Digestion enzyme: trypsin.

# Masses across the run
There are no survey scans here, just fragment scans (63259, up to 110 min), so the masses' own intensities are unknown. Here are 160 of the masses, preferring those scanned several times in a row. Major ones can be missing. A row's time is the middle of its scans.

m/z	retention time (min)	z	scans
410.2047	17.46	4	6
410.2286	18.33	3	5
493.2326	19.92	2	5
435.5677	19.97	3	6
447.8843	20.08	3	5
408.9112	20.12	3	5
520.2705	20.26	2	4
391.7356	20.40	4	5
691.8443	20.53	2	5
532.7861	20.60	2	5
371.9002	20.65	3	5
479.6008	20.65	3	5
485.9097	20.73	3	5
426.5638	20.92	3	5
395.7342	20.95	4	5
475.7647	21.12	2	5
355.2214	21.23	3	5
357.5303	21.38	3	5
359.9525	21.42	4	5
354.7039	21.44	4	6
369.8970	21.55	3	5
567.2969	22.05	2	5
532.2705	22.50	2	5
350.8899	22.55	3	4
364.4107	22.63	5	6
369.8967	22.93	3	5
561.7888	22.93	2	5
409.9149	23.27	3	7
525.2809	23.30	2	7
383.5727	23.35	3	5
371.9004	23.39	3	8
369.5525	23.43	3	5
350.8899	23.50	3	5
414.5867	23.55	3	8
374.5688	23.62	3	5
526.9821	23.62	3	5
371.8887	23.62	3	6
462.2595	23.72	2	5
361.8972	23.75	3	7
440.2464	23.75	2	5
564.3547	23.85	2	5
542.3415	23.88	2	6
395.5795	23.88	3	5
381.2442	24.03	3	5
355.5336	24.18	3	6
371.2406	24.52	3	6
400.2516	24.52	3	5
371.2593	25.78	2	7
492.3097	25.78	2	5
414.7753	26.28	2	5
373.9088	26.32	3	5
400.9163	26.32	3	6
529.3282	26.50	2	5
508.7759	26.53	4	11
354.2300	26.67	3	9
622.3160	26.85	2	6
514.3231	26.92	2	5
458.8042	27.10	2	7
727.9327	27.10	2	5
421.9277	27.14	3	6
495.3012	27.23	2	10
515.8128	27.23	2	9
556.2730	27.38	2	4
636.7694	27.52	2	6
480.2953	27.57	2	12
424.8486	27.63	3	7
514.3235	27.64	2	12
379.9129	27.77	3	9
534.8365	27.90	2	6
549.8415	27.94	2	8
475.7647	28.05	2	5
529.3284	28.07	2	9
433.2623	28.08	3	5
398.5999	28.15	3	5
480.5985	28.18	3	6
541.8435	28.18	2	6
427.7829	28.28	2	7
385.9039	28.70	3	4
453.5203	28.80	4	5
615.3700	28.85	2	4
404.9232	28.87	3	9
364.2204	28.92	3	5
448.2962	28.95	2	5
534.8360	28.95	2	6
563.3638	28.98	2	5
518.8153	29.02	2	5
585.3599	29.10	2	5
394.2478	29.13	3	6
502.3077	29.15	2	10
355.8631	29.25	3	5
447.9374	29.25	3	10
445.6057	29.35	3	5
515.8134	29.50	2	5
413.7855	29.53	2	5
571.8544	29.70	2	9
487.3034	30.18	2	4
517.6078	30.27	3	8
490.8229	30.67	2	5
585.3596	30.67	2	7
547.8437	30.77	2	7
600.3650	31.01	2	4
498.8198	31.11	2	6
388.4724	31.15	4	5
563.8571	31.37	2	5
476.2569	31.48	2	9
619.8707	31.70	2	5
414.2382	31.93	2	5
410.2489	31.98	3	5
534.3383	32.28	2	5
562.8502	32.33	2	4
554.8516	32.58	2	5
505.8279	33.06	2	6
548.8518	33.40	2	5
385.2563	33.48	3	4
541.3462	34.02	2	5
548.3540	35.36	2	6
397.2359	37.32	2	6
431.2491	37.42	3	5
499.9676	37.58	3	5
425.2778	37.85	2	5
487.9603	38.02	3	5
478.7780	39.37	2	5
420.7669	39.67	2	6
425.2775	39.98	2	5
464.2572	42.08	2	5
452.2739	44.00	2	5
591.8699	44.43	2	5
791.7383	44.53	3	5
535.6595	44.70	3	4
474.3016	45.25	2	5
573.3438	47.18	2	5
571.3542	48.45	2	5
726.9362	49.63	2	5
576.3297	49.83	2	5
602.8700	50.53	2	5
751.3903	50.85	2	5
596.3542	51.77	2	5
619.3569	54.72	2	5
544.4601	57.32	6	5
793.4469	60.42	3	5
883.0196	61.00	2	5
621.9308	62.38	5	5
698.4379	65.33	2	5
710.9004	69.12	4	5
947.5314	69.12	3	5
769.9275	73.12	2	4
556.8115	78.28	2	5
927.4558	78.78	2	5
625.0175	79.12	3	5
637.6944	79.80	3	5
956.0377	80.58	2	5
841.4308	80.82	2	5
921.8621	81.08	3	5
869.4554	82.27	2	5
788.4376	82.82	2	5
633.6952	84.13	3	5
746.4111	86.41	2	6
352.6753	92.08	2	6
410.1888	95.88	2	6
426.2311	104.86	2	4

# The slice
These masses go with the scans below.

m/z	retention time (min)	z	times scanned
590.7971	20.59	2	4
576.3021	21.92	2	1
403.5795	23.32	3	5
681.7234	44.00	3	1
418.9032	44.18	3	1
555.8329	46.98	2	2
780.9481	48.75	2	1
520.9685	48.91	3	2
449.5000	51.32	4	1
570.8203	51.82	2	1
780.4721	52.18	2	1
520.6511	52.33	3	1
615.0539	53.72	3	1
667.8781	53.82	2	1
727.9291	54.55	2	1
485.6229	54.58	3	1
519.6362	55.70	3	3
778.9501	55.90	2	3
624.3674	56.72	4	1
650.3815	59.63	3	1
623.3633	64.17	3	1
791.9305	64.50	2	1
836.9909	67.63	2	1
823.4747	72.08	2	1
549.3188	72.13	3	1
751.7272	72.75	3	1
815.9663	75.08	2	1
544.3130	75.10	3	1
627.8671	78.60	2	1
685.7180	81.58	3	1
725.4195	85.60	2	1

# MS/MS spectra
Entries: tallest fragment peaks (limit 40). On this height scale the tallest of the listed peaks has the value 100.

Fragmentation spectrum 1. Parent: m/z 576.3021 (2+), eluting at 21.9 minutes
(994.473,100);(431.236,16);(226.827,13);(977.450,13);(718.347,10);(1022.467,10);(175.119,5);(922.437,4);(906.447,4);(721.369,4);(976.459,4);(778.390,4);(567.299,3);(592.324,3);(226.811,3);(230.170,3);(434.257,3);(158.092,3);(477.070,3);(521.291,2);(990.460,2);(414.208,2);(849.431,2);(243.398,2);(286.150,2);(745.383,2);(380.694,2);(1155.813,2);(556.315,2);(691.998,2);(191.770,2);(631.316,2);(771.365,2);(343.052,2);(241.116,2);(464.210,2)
Candidate peptides: {"[TMTpro]-ESAQ[Deamidated]GAGAR": 0.99}
Matched peaks:
  158.092 y1-NH3+
  175.119 y1+
  286.150 y3-NH3+
  414.208 y5-NH3+
  431.236 y5+
  434.257 b1+
  521.291 b2+
  567.299 prec-H2O++
  592.324 b3+
  631.316 y7+
  718.347 y8+
  721.369 b4+
  778.390 b5+
  849.431 b6+
  906.447 b7+

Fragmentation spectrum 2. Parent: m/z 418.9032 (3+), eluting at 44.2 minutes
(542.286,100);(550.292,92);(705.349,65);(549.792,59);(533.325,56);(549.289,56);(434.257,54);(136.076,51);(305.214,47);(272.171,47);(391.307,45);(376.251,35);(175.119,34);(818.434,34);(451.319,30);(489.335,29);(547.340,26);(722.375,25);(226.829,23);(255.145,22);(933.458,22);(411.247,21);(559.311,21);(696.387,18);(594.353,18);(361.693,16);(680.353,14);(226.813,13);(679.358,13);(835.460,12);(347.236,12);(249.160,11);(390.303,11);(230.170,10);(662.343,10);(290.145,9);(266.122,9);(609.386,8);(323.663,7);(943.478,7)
Candidate peptides: {"[TMTpro]-DLYMRPR": 0.90}
Matched peaks:
  136.076 Imm-Y
  175.119 y1+
  255.145 y2-NH3+
  272.171 y2+
  305.214 cleaved tag
  361.693 y5++
  411.247 y3-NH3+
  533.325 b2+
  542.286 y4-NH3+
  559.311 y4+
  696.387 b3+
  705.349 y5-NH3+
  722.375 y5+
  818.434 y6-NH3+
  835.460 y6+

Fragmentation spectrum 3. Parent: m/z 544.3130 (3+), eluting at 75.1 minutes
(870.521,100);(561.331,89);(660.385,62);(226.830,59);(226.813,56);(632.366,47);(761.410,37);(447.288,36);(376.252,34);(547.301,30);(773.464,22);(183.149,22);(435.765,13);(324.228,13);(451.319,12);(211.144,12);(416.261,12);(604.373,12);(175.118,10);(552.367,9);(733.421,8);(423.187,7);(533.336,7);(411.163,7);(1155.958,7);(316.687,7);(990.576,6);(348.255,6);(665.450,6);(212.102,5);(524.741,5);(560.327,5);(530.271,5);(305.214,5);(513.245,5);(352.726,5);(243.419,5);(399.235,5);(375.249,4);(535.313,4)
Candidate peptides: {"[TMTpro]-AANAEPLLMQIR": 0.99}
Matched peaks:
  175.118 y1+
  183.149 internal-PL-CO
  211.144 internal-PL
  305.214 cleaved tag
  324.228 internal-PLL
  348.255 a1+
  376.252 b1+
  399.235 y3-NH3+
  416.261 y3+
  435.765 y7++
  447.288 b2+
  530.271 y4-NH3+
  533.336 a3+
  547.301 y4+
  561.331 b3+
  604.373 a4+
  632.366 b4+
  660.385 y5+
  761.410 b5+
  773.464 y6+
  870.521 y7+

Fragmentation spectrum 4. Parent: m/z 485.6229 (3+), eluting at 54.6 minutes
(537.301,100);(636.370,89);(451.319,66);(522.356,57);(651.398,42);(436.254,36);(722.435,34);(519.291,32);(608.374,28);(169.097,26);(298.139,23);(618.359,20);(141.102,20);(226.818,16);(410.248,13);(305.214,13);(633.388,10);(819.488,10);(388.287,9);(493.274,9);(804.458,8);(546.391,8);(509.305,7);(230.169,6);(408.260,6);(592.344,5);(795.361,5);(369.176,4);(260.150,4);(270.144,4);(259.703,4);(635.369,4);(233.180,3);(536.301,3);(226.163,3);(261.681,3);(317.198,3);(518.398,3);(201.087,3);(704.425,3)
Candidate peptides: {"[TMTpro]-MTVPAEAK[TMTpro]": 0.99}
Matched peaks:
  141.102 internal-PA-CO
  169.097 internal-PA
  201.087 internal-AE
  226.163 y1++
  261.681 y2++
  298.139 internal-PAE
  305.214 cleaved tag
  317.198 y3-H2O++
  369.176 internal-PAEA
  408.260 a1+
  410.248 y5++
  436.254 b1+
  451.319 y1+
  509.305 a2+
  519.291 b2-H2O+
  522.356 y2+
  537.301 b2+
  608.374 a3+
  618.359 b3-H2O+
  633.388 y3-H2O+
  636.370 b3+
  651.398 y3+
  704.425 y4-H2O+
  722.435 y4+
  804.458 b5+
  819.488 y5+

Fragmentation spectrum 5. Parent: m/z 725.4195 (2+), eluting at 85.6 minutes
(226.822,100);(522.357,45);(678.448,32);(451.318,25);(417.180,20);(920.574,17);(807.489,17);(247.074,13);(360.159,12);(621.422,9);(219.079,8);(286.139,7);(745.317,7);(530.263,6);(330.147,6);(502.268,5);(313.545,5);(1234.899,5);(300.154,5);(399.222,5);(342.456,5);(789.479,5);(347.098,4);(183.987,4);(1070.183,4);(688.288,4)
Candidate peptides: {"DMIGILEGVAK[TMTpro]": 0.99}
Matched peaks:
  219.079 a2+
  247.074 b2+
  286.139 internal-EGV
  300.154 internal-LEG
  360.159 b3+
  399.222 internal-LEGV
  417.180 b4+
  451.318 y1+
  502.268 a5+
  522.357 y2+
  530.263 b5+
  621.422 y3+
  678.448 y4+
  789.479 y5-H2O+
  807.489 y5+
  920.574 y6+

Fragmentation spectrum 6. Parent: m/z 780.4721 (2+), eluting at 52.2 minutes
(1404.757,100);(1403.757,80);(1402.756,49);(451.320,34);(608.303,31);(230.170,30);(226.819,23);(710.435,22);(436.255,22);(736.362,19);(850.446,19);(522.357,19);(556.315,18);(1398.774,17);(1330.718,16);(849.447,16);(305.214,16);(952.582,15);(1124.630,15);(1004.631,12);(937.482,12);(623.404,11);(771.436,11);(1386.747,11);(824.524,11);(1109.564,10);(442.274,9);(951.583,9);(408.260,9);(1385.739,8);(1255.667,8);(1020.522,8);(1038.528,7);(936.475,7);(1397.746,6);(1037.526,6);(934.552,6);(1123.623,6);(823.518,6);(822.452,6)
Candidate peptides: {"[TMTpro]-HNPELTLK[TMTpro]": 0.90}
Matched peaks:
  305.214 cleaved tag
  442.274 b1+
  451.320 y1+
  556.315 b2+
  1004.631 y6+
Likely co-fragmented peptide: [TMTpro]-MGDQLSTAK[TMTpro] (2+, m/z 779.94): y2+ 522.357, b3+ 608.303, y3+ 623.404, y4+ 710.435, b4+ 736.362, y5+ 823.518, b5+ 849.447, b6+ 936.475, y6+ 951.583, b7+ 1037.526, y8+ 1123.623

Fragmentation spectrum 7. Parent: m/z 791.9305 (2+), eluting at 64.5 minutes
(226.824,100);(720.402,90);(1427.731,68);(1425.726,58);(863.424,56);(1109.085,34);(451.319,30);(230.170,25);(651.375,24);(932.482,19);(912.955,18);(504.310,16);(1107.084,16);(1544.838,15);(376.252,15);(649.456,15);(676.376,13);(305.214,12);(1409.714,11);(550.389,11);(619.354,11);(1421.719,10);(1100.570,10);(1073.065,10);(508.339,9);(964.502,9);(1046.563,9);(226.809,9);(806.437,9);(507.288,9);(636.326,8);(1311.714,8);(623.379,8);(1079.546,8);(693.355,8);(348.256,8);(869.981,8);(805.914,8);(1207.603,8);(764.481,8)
Candidate peptides: {"[TMTpro]-AQFPDTPYIAR": 0.99}
Matched peaks:
  305.214 cleaved tag
  348.256 a1+
  376.252 b1+
  504.310 b2+
  619.354 y5+
  623.379 a3+
  651.375 b3+
  720.402 y6+
  932.482 y8+
  964.502 b6+
  1079.546 y9+
  1207.603 y10+

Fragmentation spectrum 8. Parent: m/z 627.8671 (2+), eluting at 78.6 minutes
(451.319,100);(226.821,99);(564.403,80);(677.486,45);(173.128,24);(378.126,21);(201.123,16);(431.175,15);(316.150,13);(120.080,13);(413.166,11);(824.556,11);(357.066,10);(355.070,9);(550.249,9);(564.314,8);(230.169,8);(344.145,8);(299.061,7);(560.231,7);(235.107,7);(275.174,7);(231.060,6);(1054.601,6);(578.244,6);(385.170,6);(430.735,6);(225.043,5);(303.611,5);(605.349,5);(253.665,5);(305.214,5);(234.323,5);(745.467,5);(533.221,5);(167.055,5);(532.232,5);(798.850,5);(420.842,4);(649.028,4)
Candidate peptides: {"SLDDFLIK[TMTpro]": 0.99}
Matched peaks:
  120.080 Imm-F
  173.128 a2+
  201.123 b2+
  231.060 internal-DD
  305.214 cleaved tag
  316.150 b3+
  344.145 internal-LDD
  378.126 internal-DDF
  413.166 b4-H2O+
  431.175 b4+
  451.319 y1+
  550.249 a5+
  560.231 b5-H2O+
  564.403 y2+
  578.244 b5+
  677.486 y3+
  824.556 y4+
  1054.601 y6+

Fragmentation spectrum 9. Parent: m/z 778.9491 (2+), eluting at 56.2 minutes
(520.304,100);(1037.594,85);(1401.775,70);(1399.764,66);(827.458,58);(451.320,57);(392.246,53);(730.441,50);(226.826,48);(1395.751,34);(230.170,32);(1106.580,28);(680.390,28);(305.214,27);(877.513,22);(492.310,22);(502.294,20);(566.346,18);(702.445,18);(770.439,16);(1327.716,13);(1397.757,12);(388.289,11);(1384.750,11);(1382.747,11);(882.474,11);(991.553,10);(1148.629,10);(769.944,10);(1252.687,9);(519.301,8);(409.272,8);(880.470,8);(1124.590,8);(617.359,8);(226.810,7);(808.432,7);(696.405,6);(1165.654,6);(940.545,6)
Candidate peptides: {"[TMTpro]-SQPIFNDK[TMTpro]": 0.99}
Matched peaks:
  305.214 cleaved tag
  392.246 b1+
  451.320 y1+
  492.310 a2+
  502.294 b2-H2O+
  519.301 y6++
  520.304 b2+
  566.346 y2+
  617.359 b3+
  680.390 y3+
  702.445 a4+
  730.441 b4+
  769.944 prec-H2O++
  770.439 prec-NH3++
  827.458 y4+
  877.513 b5+
  940.545 y5+
  991.553 b6+
  1037.594 y6+
  1106.580 b7+
  1148.629 y7-NH3+
  1165.654 y7+

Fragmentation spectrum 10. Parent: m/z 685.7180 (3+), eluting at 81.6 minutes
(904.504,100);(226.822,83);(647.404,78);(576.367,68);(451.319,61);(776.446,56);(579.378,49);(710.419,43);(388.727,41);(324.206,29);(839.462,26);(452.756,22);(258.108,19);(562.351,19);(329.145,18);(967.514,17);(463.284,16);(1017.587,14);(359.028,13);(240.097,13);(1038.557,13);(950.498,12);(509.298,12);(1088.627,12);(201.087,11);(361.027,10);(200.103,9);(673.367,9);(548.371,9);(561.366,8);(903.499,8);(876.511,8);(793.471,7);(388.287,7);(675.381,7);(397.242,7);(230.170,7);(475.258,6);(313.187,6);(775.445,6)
Candidate peptides: {"[TMTpro]-GTIAEQIAQEMQK[TMTpro]": 0.99}
Matched peaks:
  200.103 internal-AQ
  201.087 internal-AE
  240.097 internal-EQ-H2O
  258.108 internal-EQ
  313.187 internal-QIA
  329.145 internal-AEQ
  451.319 y1+
  463.284 b2+
  475.258 y5-H2O++
  548.371 a3+
  561.366 y2-H2O+
  562.351 y2-NH3+
  576.367 b3+
  579.378 y2+
  647.404 b4+
  710.419 y3+
  776.446 b5+
  839.462 y4+
  876.511 a6+
  904.504 b6+
  950.498 y5-NH3+
  967.514 y5+
  1017.587 b7+
  1038.557 y6+
  1088.627 b8+

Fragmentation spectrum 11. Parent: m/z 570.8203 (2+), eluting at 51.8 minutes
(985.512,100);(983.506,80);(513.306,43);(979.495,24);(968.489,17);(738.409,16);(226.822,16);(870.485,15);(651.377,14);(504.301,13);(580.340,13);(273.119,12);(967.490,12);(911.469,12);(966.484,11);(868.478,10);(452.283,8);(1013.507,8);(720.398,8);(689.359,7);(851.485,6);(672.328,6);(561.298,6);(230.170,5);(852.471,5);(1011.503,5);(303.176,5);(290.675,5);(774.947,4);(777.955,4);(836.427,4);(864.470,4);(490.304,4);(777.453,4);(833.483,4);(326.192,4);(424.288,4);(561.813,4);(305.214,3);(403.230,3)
Candidate peptides: {"[TMTpro]-FQASLRD": 0.99}
Matched peaks:
  273.119 y2-NH3+
  305.214 cleaved tag
  403.230 y3+
  424.288 a1+
  452.283 b1+
  504.301 b6++
  561.298 y5+
  561.813 prec-H2O++
  580.340 b2+
  651.377 b3+
  672.328 y6-NH3+
  689.359 y6+
  720.398 b4-H2O+
  738.409 b4+
  833.483 b5-H2O+
  851.485 b5+

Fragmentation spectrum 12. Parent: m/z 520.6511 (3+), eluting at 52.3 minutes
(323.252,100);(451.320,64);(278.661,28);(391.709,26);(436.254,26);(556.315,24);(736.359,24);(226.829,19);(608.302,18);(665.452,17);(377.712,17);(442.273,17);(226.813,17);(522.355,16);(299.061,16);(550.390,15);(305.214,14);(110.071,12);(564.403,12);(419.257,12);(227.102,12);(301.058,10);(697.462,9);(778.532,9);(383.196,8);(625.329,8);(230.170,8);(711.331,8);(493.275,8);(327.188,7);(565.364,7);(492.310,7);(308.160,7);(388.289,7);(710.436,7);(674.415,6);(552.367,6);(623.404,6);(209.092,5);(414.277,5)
The same neutral mass as scan 6, in a different charge state and at about the same time. The peaks in common include scan 6's b1+, b2+ and y1+.
Candidate peptides: {"[TMTpro]-HNPELTLK[TMTpro]": 0.99}
Matched peaks:
  110.071 Imm-H
  278.661 b2++
  305.214 cleaved tag
  327.188 b3++
  383.196 b4-NH3++
  391.709 b4++
  414.277 a1+
  442.273 b1+
  451.320 y1+
  556.315 b2+
  564.403 y2+
  665.452 y3+
  778.532 y4+

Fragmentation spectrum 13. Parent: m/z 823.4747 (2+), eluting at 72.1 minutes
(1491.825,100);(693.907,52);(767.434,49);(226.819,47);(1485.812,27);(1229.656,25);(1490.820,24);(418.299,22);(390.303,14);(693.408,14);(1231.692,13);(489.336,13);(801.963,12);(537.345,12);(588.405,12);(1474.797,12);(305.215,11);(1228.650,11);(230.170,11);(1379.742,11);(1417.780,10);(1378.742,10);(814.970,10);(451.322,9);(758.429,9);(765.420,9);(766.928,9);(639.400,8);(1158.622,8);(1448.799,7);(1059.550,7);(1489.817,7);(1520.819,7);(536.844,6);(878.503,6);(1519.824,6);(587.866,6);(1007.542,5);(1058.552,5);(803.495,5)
Candidate peptides: {"[TMTpro]-IAVTNLRTPDEI": 0.99}
Matched peaks:
  305.215 cleaved tag
  390.303 a1+
  418.299 b1+
  489.336 b2+
  536.844 b7++
  588.405 b3+
  693.408 b10++
  803.495 b5+
  814.970 prec-NH3++
  1058.552 y9+
  1228.650 y11+

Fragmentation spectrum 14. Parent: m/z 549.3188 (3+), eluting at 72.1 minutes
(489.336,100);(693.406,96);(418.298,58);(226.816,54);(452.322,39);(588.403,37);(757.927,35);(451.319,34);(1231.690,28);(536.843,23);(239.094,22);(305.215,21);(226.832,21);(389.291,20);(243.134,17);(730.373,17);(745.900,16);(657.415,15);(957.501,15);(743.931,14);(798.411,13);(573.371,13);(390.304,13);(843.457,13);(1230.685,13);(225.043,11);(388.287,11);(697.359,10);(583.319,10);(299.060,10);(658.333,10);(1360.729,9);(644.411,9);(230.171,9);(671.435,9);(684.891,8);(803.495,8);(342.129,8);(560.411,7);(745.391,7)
The same neutral mass as scan 13, in a different charge state and at about the same time. Shared peaks include scan 13's b1+, b2+, b3+, b5+, b7++ and b10++.
Candidate peptides: {"[TMTpro]-IAVTNLRTPDEI": 0.99}
Matched peaks:
  243.134 y2-H2O+
  305.215 cleaved tag
  342.129 internal-PDE
  390.304 a1+
  418.298 b1+
  489.336 b2+
  536.843 b7++
  560.411 a3+
  588.403 b3+
  671.435 b4-H2O+
  684.891 b10-NH3++
  693.406 b10++
  730.373 y6+
  757.927 b11++
  803.495 b5+
  843.457 y7+
  957.501 y8+

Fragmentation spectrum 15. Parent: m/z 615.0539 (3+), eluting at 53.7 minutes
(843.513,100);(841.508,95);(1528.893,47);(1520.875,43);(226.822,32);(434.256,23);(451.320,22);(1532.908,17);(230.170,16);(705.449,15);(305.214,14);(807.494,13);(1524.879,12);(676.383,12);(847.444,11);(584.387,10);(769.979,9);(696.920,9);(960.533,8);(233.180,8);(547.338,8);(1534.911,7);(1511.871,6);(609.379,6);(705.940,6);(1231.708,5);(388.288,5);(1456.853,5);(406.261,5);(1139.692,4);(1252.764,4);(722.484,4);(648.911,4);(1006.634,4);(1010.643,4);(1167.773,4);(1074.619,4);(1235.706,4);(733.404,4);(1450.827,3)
Candidate peptides: {"[TMTpro]-ELEGNLK[TMTpro]K[TMTpro]": 0.99}
Matched peaks:
  305.214 cleaved tag
  406.261 a1+
  434.256 b1+
  451.320 y1+
  547.338 b2+
  584.387 y5++
  609.379 prec-NH3+++
  648.911 y6++
  676.383 b3+
  696.920 b7++
  705.449 y7++
  733.404 b4+
  847.444 b5+
  960.533 b6+
  1167.773 y5+

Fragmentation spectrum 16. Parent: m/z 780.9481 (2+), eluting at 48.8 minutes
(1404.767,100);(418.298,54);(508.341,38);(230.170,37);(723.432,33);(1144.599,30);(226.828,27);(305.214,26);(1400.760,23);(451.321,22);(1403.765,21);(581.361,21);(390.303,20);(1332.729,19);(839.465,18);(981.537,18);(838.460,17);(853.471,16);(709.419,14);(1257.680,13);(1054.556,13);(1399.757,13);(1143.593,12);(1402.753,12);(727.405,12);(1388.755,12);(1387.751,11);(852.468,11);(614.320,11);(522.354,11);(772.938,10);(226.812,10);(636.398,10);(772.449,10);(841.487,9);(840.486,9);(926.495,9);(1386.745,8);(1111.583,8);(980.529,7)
Candidate peptides: {"[TMTpro]-LYQESQGK[TMTpro]": 0.99}
Matched peaks:
  305.214 cleaved tag
  390.303 a1+
  418.298 b1+
  451.321 y1+
  508.341 y2+
  581.361 b2+
  636.398 y3+
  709.419 b3+
  723.432 y4+
  838.460 b4+
  839.465 b4+ isotope
  852.468 y5+
  980.529 y6+
  1143.593 y7+

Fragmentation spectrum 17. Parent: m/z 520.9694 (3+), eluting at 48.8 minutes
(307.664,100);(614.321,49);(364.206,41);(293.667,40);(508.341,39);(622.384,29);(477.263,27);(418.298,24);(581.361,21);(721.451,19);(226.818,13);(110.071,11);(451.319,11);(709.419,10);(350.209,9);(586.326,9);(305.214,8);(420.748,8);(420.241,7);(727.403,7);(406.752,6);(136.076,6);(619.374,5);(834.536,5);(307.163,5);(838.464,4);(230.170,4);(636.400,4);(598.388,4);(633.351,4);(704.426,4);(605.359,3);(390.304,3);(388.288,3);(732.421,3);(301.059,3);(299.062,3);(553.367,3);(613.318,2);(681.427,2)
The same neutral mass as scan 16, at another charge and at about the same time. Shared peaks include scan 16's b1+, b2+, b3+, b4+, y1+, y2+ and y3+.
Candidate peptides: {"[TMTpro]-LYQESQGK[TMTpro]": 0.99}
Matched peaks:
  136.076 Imm-Y
  305.214 cleaved tag
  390.304 a1+
  418.298 b1+
  451.319 y1+
  508.341 y2+
  553.367 a2+
  581.361 b2+
  619.374 y3-NH3+
  636.400 y3+
  681.427 a3+
  709.419 b3+
  838.464 b4+
Likely co-fragmented peptide: [TMTpro]-DGHLIVNGK[TMTpro] (3+, m/z 520.98): b2+ 477.263, b3+ 614.321, y3+ 622.384, y4+ 721.451, b4+ 727.403, y5+ 834.536

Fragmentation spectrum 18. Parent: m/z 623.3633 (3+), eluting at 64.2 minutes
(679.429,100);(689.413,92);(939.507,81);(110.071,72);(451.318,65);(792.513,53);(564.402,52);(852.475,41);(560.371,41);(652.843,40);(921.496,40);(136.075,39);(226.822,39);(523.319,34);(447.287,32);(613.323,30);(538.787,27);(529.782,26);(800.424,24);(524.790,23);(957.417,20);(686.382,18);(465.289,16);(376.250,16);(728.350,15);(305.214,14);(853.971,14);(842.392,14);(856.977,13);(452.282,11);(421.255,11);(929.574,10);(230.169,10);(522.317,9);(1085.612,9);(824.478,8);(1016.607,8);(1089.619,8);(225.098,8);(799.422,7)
Candidate peptides: {"[TMTpro]-AAIEYSHIDIK[TMTpro]": 0.99}
Matched peaks:
  110.071 Imm-H
  136.075 Imm-Y
  225.098 internal-SH
  305.214 cleaved tag
  376.250 b1+
  447.287 b2+
  451.318 y1+
  465.289 y5++
  529.782 b7-H2O++
  538.787 b7++
  560.371 b3+
  564.402 y2+
  652.843 b9++
  679.429 y3+
  689.413 b4+
  792.513 y4+
  824.478 a5+
  852.475 b5+
  921.496 b6-H2O+
  929.574 y5+
  939.507 b6+
  1016.607 y6+

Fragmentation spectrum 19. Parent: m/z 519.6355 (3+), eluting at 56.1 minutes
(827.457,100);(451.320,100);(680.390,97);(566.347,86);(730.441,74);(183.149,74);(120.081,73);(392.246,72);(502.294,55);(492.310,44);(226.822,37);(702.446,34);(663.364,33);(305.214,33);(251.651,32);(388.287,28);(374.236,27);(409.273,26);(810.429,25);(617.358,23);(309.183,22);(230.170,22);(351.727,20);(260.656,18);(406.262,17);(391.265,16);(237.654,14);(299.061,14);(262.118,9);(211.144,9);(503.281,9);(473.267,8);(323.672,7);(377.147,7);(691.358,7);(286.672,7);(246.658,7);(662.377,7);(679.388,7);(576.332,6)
The same neutral mass as scan 9, in a different charge state and at about the same time. The peaks in common include that scan's b1+, b3+, b4+, y1+, y2+, y3+ and y4+.
Candidate peptides: {"[TMTpro]-SQPIFNDK[TMTpro]": 0.99}
Matched peaks:
  120.081 Imm-F
  183.149 internal-PI-CO
  211.144 internal-PI
  262.118 internal-FN
  305.214 cleaved tag
  377.147 internal-FND
  392.246 b1+
  451.320 y1+
  492.310 a2+
  502.294 b2-H2O+
  503.281 b2-NH3+
  566.347 y2+
  617.358 b3+
  662.377 y3-H2O+
  663.364 y3-NH3+
  680.390 y3+
  702.446 a4+
  730.441 b4+
  810.429 y4-NH3+
  827.457 y4+

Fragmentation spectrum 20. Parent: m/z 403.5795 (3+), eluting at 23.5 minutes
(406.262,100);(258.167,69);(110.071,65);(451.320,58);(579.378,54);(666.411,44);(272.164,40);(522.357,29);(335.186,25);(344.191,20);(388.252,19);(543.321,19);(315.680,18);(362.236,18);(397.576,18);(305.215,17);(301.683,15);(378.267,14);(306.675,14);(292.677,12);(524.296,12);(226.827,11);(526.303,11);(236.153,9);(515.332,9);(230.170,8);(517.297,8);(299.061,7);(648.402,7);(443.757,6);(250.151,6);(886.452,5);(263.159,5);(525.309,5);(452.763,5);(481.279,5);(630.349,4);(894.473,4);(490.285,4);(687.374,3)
Candidate peptides: {"[TMTpro]-GPNGAGK[TMTpro]": 0.20, "[TMTpro]-GPNGGAK[TMTpro]": 0.05}
These differ by one swap of neighbours.
Matched peaks (first sequence):
  305.215 cleaved tag
  362.236 b1+
  397.576 prec-H2O+++
  451.320 y1+
  579.378 y3+
  630.349 b4+

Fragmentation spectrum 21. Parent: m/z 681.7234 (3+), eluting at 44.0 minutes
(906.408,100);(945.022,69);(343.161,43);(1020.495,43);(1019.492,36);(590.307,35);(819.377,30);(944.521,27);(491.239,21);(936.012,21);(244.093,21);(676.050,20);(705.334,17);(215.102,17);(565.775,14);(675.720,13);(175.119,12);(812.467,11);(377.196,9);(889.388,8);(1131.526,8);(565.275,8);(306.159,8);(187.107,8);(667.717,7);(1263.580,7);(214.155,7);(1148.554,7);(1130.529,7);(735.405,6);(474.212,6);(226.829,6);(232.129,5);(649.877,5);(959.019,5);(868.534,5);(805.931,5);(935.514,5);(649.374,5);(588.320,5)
Candidate peptides: {"[TMTpro]-DVATGGRVDRFNK[TMTpro]": 0.60}
Matched peaks:
  588.320 b9++
  675.720 prec-H2O+++
  676.050 prec-NH3+++
  812.467 y12++
  868.534 y4+
  944.521 b7-NH3+

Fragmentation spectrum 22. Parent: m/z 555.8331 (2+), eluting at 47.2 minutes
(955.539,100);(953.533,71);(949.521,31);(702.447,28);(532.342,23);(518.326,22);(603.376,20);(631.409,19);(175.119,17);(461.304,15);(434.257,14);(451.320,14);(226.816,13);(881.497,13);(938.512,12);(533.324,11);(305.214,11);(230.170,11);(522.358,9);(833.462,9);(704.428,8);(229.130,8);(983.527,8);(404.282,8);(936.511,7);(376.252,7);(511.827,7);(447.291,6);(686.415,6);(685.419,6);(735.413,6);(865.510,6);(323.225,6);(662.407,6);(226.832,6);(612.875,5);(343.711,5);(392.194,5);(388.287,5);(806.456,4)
Candidate peptides: {"[TMTpro]-AAAIAYAR": 0.99}
Matched peaks:
  175.119 y1+
  229.130 y2-NH3+
  305.214 cleaved tag
  376.252 b1+
  392.194 y3-NH3+
  447.291 b2+
  518.326 b3+
  631.409 b4+
  702.447 b5+
  735.413 y7+
  865.510 b6+

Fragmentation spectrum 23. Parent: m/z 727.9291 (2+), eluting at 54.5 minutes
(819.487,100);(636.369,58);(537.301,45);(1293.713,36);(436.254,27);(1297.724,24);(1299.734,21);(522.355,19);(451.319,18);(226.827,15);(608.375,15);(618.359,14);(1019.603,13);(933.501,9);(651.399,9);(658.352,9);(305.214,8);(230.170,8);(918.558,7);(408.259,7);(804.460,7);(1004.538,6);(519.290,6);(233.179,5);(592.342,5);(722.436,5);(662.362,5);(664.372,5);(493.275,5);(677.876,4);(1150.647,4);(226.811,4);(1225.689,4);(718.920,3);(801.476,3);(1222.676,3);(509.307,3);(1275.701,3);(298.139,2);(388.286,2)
The same neutral mass as scan 4, in a different charge state and at about the same time. Recurring here: that scan's b2+, b3+, b5+, y1+, y2+, y3+, y4+ and y5+.
Candidate peptides: {"[TMTpro]-MTVPAEAK[TMTpro]": 0.99}
Matched peaks:
  298.139 internal-PAE
  305.214 cleaved tag
  408.259 a1+
  436.254 b1+
  451.319 y1+
  509.307 a2+
  519.290 b2-H2O+
  522.355 y2+
  537.301 b2+
  608.375 a3+
  618.359 b3-H2O+
  636.369 b3+
  651.399 y3+
  718.920 prec-H2O++
  722.436 y4+
  801.476 y5-H2O+
  804.460 b5+
  819.487 y5+
  918.558 y6+
  933.501 b6+
  1004.538 b7+
  1019.603 y7+

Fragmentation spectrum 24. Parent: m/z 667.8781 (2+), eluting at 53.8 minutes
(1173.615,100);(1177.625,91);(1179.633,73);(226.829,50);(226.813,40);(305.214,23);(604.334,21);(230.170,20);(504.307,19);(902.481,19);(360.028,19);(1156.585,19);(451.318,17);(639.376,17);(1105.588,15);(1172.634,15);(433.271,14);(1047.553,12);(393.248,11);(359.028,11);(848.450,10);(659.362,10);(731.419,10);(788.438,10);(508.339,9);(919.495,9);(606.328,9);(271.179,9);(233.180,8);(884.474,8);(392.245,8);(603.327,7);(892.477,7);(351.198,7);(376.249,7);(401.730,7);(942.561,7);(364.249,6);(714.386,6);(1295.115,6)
Candidate peptides: {"[TMTpro]-QNGPFAQIR": 0.99}
Matched peaks:
  271.179 y2-NH3+
  305.214 cleaved tag
  433.271 b1+
  604.334 b3+
  659.362 prec-NH3++
  714.386 y6-NH3+
  731.419 y6+
  788.438 y7+
  848.450 b5+
  902.481 y8+
  919.495 b6+
  1047.553 b7+

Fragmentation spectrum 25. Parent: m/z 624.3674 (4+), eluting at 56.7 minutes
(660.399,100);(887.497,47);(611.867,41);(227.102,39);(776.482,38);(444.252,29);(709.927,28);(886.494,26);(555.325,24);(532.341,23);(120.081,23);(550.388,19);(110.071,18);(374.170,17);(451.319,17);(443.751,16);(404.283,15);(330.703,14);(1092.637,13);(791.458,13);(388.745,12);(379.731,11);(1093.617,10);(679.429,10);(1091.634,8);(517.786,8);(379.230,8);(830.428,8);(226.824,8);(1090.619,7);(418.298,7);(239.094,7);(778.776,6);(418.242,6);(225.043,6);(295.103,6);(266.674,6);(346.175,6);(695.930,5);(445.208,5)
Candidate peptides: {"[TMTpro]-ENK[TMTpro]EIPVYHPEVK[TMTpro]": 0.99}
Matched peaks:
  110.071 Imm-H
  227.102 internal-PE
  388.745 y4++
  451.319 y1+
  550.388 y2+
  555.325 b4++
  611.867 b5++
  660.399 b6++
  679.429 y3+
  709.927 b7++
  776.482 y4+
  791.458 b8++
  1091.634 b4-H2O+

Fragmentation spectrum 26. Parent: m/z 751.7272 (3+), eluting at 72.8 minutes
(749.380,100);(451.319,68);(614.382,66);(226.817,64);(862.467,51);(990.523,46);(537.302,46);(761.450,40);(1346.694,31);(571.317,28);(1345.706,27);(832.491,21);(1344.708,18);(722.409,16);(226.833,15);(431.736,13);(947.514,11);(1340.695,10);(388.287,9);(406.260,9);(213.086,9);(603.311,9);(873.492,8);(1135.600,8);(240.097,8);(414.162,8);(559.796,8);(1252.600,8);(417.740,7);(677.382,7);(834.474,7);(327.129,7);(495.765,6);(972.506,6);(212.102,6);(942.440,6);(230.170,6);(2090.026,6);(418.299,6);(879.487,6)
Candidate peptides: {"[TMTpro]-TMPDIQQSTDAFYK[TMTpro]": 0.99}
Matched peaks:
  213.086 internal-PD
  406.260 b1+
  451.319 y1+
  537.302 b2+
  614.382 y2+
  749.380 b4+
  761.450 y3+
  832.491 y4+
  834.474 a5+
  862.467 b5+
  947.514 y5+
  972.506 b6-H2O+
  990.523 b6+
  1135.600 y7+

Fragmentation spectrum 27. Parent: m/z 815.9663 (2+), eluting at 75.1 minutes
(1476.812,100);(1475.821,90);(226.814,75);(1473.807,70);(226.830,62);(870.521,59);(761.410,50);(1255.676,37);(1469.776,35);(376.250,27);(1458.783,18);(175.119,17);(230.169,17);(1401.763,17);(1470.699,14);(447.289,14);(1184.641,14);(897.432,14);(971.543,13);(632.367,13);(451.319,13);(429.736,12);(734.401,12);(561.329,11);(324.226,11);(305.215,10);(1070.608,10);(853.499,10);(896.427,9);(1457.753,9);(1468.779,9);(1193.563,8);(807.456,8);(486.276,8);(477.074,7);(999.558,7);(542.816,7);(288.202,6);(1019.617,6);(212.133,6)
Same neutral mass as scan 3, at another charge and at about the same time. Recurring here: that scan's b1+, b2+, b3+, b4+, b5+, y1+ and y7+.
Candidate peptides: {"[TMTpro]-AANAEPLLMQIR": 0.99}
Matched peaks:
  175.119 y1+
  288.202 y2+
  305.215 cleaved tag
  324.226 internal-PLL
  376.250 b1+
  447.289 b2+
  486.276 internal-LLMQ
  561.329 b3+
  632.367 b4+
  761.410 b5+
  807.456 prec-NH3++
  853.499 y7-NH3+
  870.521 y7+
  971.543 b7+
  999.558 y8+
  1070.608 y9+
  1184.641 y10+
  1255.676 y11+

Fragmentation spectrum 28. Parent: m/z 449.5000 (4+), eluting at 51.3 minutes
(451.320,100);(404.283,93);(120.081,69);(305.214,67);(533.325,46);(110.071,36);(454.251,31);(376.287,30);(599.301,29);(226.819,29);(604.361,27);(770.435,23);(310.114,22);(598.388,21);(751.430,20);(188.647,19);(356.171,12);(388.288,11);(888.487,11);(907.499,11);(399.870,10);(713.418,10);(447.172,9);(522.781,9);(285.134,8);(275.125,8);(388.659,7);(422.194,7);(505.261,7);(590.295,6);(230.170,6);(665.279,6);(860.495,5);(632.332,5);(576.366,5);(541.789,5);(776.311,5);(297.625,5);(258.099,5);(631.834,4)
Candidate peptides: {"[TMTpro]-VQ[Deamidated]AFHHGDFK[TMTpro]": 0.99}
Matched peaks:
  110.071 Imm-H
  120.081 Imm-F
  275.125 internal-HH
  285.134 internal-FH
  305.214 cleaved tag
  310.114 internal-HGD
  356.171 internal-AFH
  376.287 a1+
  399.870 b8+++
  404.283 b1+
  422.194 internal-FHH
  447.172 internal-HHGD
  451.320 y1+
  454.251 y5++
  522.781 y6++
  533.325 b2+
  541.789 b7++
  576.366 a3+
  590.295 b8-H2O++
  598.388 y2+
  599.301 b8++
  604.361 b3+
  631.834 y8++
  632.332 y8++ isotope
  713.418 y3+
  751.430 b4+
  770.435 y4+
  860.495 a5+
  888.487 b5+
  907.499 y5+

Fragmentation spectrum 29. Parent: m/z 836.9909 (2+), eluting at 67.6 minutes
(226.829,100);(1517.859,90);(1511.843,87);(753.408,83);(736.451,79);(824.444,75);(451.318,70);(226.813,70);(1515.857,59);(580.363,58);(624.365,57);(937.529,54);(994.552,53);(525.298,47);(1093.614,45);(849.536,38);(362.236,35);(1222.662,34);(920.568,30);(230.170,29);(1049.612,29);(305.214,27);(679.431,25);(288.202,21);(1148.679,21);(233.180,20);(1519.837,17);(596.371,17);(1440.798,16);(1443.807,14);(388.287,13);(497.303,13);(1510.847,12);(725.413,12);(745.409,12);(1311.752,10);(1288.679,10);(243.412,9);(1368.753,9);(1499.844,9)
Candidate peptides: {"[TMTpro]-GYVEALGVEK[TMTpro]": 0.99}
Matched peaks:
  305.214 cleaved tag
  362.236 b1+
  451.318 y1+
  497.303 a2+
  525.298 b2+
  580.363 y2+
  596.371 a3+
  624.365 b3+
  679.431 y3+
  725.413 a4+
  736.451 y4+
  753.408 b4+
  824.444 b5+
  849.536 y5+
  920.568 y6+
  937.529 b6+
  994.552 b7+
  1049.612 y7+
  1093.614 b8+
  1148.679 y8+
  1222.662 b9+
  1311.752 y9+

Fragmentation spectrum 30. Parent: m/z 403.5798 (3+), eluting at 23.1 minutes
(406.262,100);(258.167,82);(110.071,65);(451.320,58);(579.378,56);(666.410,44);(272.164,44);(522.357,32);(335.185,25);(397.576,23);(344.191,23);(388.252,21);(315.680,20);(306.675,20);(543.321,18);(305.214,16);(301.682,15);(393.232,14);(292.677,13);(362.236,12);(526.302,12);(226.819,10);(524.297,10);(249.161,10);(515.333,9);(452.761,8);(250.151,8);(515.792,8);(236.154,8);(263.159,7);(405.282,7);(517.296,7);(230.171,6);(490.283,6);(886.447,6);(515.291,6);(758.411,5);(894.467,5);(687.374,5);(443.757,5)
Candidate peptides: {"[TMTpro]-GPNGGAK[TMTpro]": 0.20, "[TMTpro]-GPNGAGK[TMTpro]": 0.10}
These differ by one swap of neighbours.
Matched peaks (first sequence):
  305.214 cleaved tag
  362.236 b1+
  397.576 prec-H2O+++
  451.320 y1+
  522.357 y2+
  579.378 y3+
  687.374 b5+
  758.411 b6+

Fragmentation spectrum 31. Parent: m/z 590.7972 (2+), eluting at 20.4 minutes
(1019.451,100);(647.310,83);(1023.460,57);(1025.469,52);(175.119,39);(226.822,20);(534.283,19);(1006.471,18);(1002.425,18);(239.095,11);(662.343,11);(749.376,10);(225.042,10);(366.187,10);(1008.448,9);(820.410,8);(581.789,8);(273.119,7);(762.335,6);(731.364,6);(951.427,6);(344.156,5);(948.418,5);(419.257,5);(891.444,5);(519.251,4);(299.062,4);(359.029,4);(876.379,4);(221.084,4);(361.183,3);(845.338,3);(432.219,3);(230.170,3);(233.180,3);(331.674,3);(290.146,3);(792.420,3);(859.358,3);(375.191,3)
Candidate peptides: {"[TMTpro]-NDGASAADR": 0.99}
Matched peaks:
  175.119 y1+
  273.119 y2-NH3+
  290.146 y2+
  344.156 y3-NH3+
  361.183 y3+
  419.257 b1+
  432.219 y4+
  519.251 y5+
  534.283 b2+
  581.789 prec-H2O++
  647.310 y7+
  662.343 b4+
  731.364 b5-H2O+
  749.376 b5+
  762.335 y8+
  792.420 a6+
  820.410 b6+
  891.444 b7+
  1006.471 b8+

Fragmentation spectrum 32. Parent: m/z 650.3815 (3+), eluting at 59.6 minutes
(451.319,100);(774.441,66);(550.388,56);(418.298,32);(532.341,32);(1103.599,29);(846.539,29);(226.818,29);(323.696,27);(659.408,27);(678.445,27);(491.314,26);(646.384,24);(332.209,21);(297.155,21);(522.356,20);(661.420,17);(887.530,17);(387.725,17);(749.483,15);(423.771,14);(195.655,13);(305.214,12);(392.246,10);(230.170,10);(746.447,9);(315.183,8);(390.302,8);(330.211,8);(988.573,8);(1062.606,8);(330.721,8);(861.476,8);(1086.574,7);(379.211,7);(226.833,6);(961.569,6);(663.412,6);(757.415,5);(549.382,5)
Candidate peptides: {"[TMTpro]-INNQITDPAQVK[TMTpro]": 0.99}
Matched peaks:
  297.155 internal-PAQ
  305.214 cleaved tag
  390.302 a1+
  418.298 b1+
  423.771 y5++
  451.319 y1+
  532.341 b2+
  550.388 y2+
  646.384 b3+
  661.420 y3-NH3+
  678.445 y3+
  746.447 a4+
  749.483 y4+
  757.415 b4-NH3+
  774.441 b4+
  846.539 y5+
  887.530 b5+
  961.569 y6+
  988.573 b6+
  1062.606 y7+
  1086.574 b7-NH3+
  1103.599 b7+

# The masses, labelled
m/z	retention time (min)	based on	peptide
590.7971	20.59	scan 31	[TMTpro]-NDGASAADR
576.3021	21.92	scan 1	[TMTpro]-ESAQ[Deamidated]GAGAR
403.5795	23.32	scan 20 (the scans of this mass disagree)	[TMTpro]-GPNGAGK[TMTpro] (only a guess)
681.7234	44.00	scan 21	[TMTpro]-DVATGGRVDRFNK[TMTpro] (uncertain)
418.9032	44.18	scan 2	[TMTpro]-DLYMRPR
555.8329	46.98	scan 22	[TMTpro]-AAAIAYAR
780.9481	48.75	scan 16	[TMTpro]-LYQESQGK[TMTpro]
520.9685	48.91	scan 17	[TMTpro]-LYQESQGK[TMTpro]
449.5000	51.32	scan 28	[TMTpro]-VQ[Deamidated]AFHHGDFK[TMTpro]
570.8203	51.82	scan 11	[TMTpro]-FQASLRD
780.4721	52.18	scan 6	[TMTpro]-HNPELTLK[TMTpro]
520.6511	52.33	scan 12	[TMTpro]-HNPELTLK[TMTpro]
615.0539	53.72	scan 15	[TMTpro]-ELEGNLK[TMTpro]K[TMTpro]
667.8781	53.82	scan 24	[TMTpro]-QNGPFAQIR
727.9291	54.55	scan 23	[TMTpro]-MTVPAEAK[TMTpro]
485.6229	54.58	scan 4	[TMTpro]-MTVPAEAK[TMTpro]
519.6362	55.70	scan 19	[TMTpro]-SQPIFNDK[TMTpro]
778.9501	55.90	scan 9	[TMTpro]-SQPIFNDK[TMTpro]
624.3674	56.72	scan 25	[TMTpro]-ENK[TMTpro]EIPVYHPEVK[TMTpro]
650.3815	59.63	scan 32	[TMTpro]-INNQITDPAQVK[TMTpro]
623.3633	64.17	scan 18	[TMTpro]-AAIEYSHIDIK[TMTpro]
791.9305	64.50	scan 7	[TMTpro]-AQFPDTPYIAR
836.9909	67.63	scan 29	[TMTpro]-GYVEALGVEK[TMTpro]
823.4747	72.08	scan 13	[TMTpro]-IAVTNLRTPDEI
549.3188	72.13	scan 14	[TMTpro]-IAVTNLRTPDEI
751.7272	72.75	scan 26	[TMTpro]-TMPDIQQSTDAFYK[TMTpro]
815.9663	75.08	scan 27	[TMTpro]-AANAEPLLMQIR
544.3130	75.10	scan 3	[TMTpro]-AANAEPLLMQIR
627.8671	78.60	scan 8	SLDDFLIK[TMTpro]
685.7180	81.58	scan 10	[TMTpro]-GTIAEQIAQEMQK[TMTpro]
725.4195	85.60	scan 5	DMIGILEGVAK[TMTpro]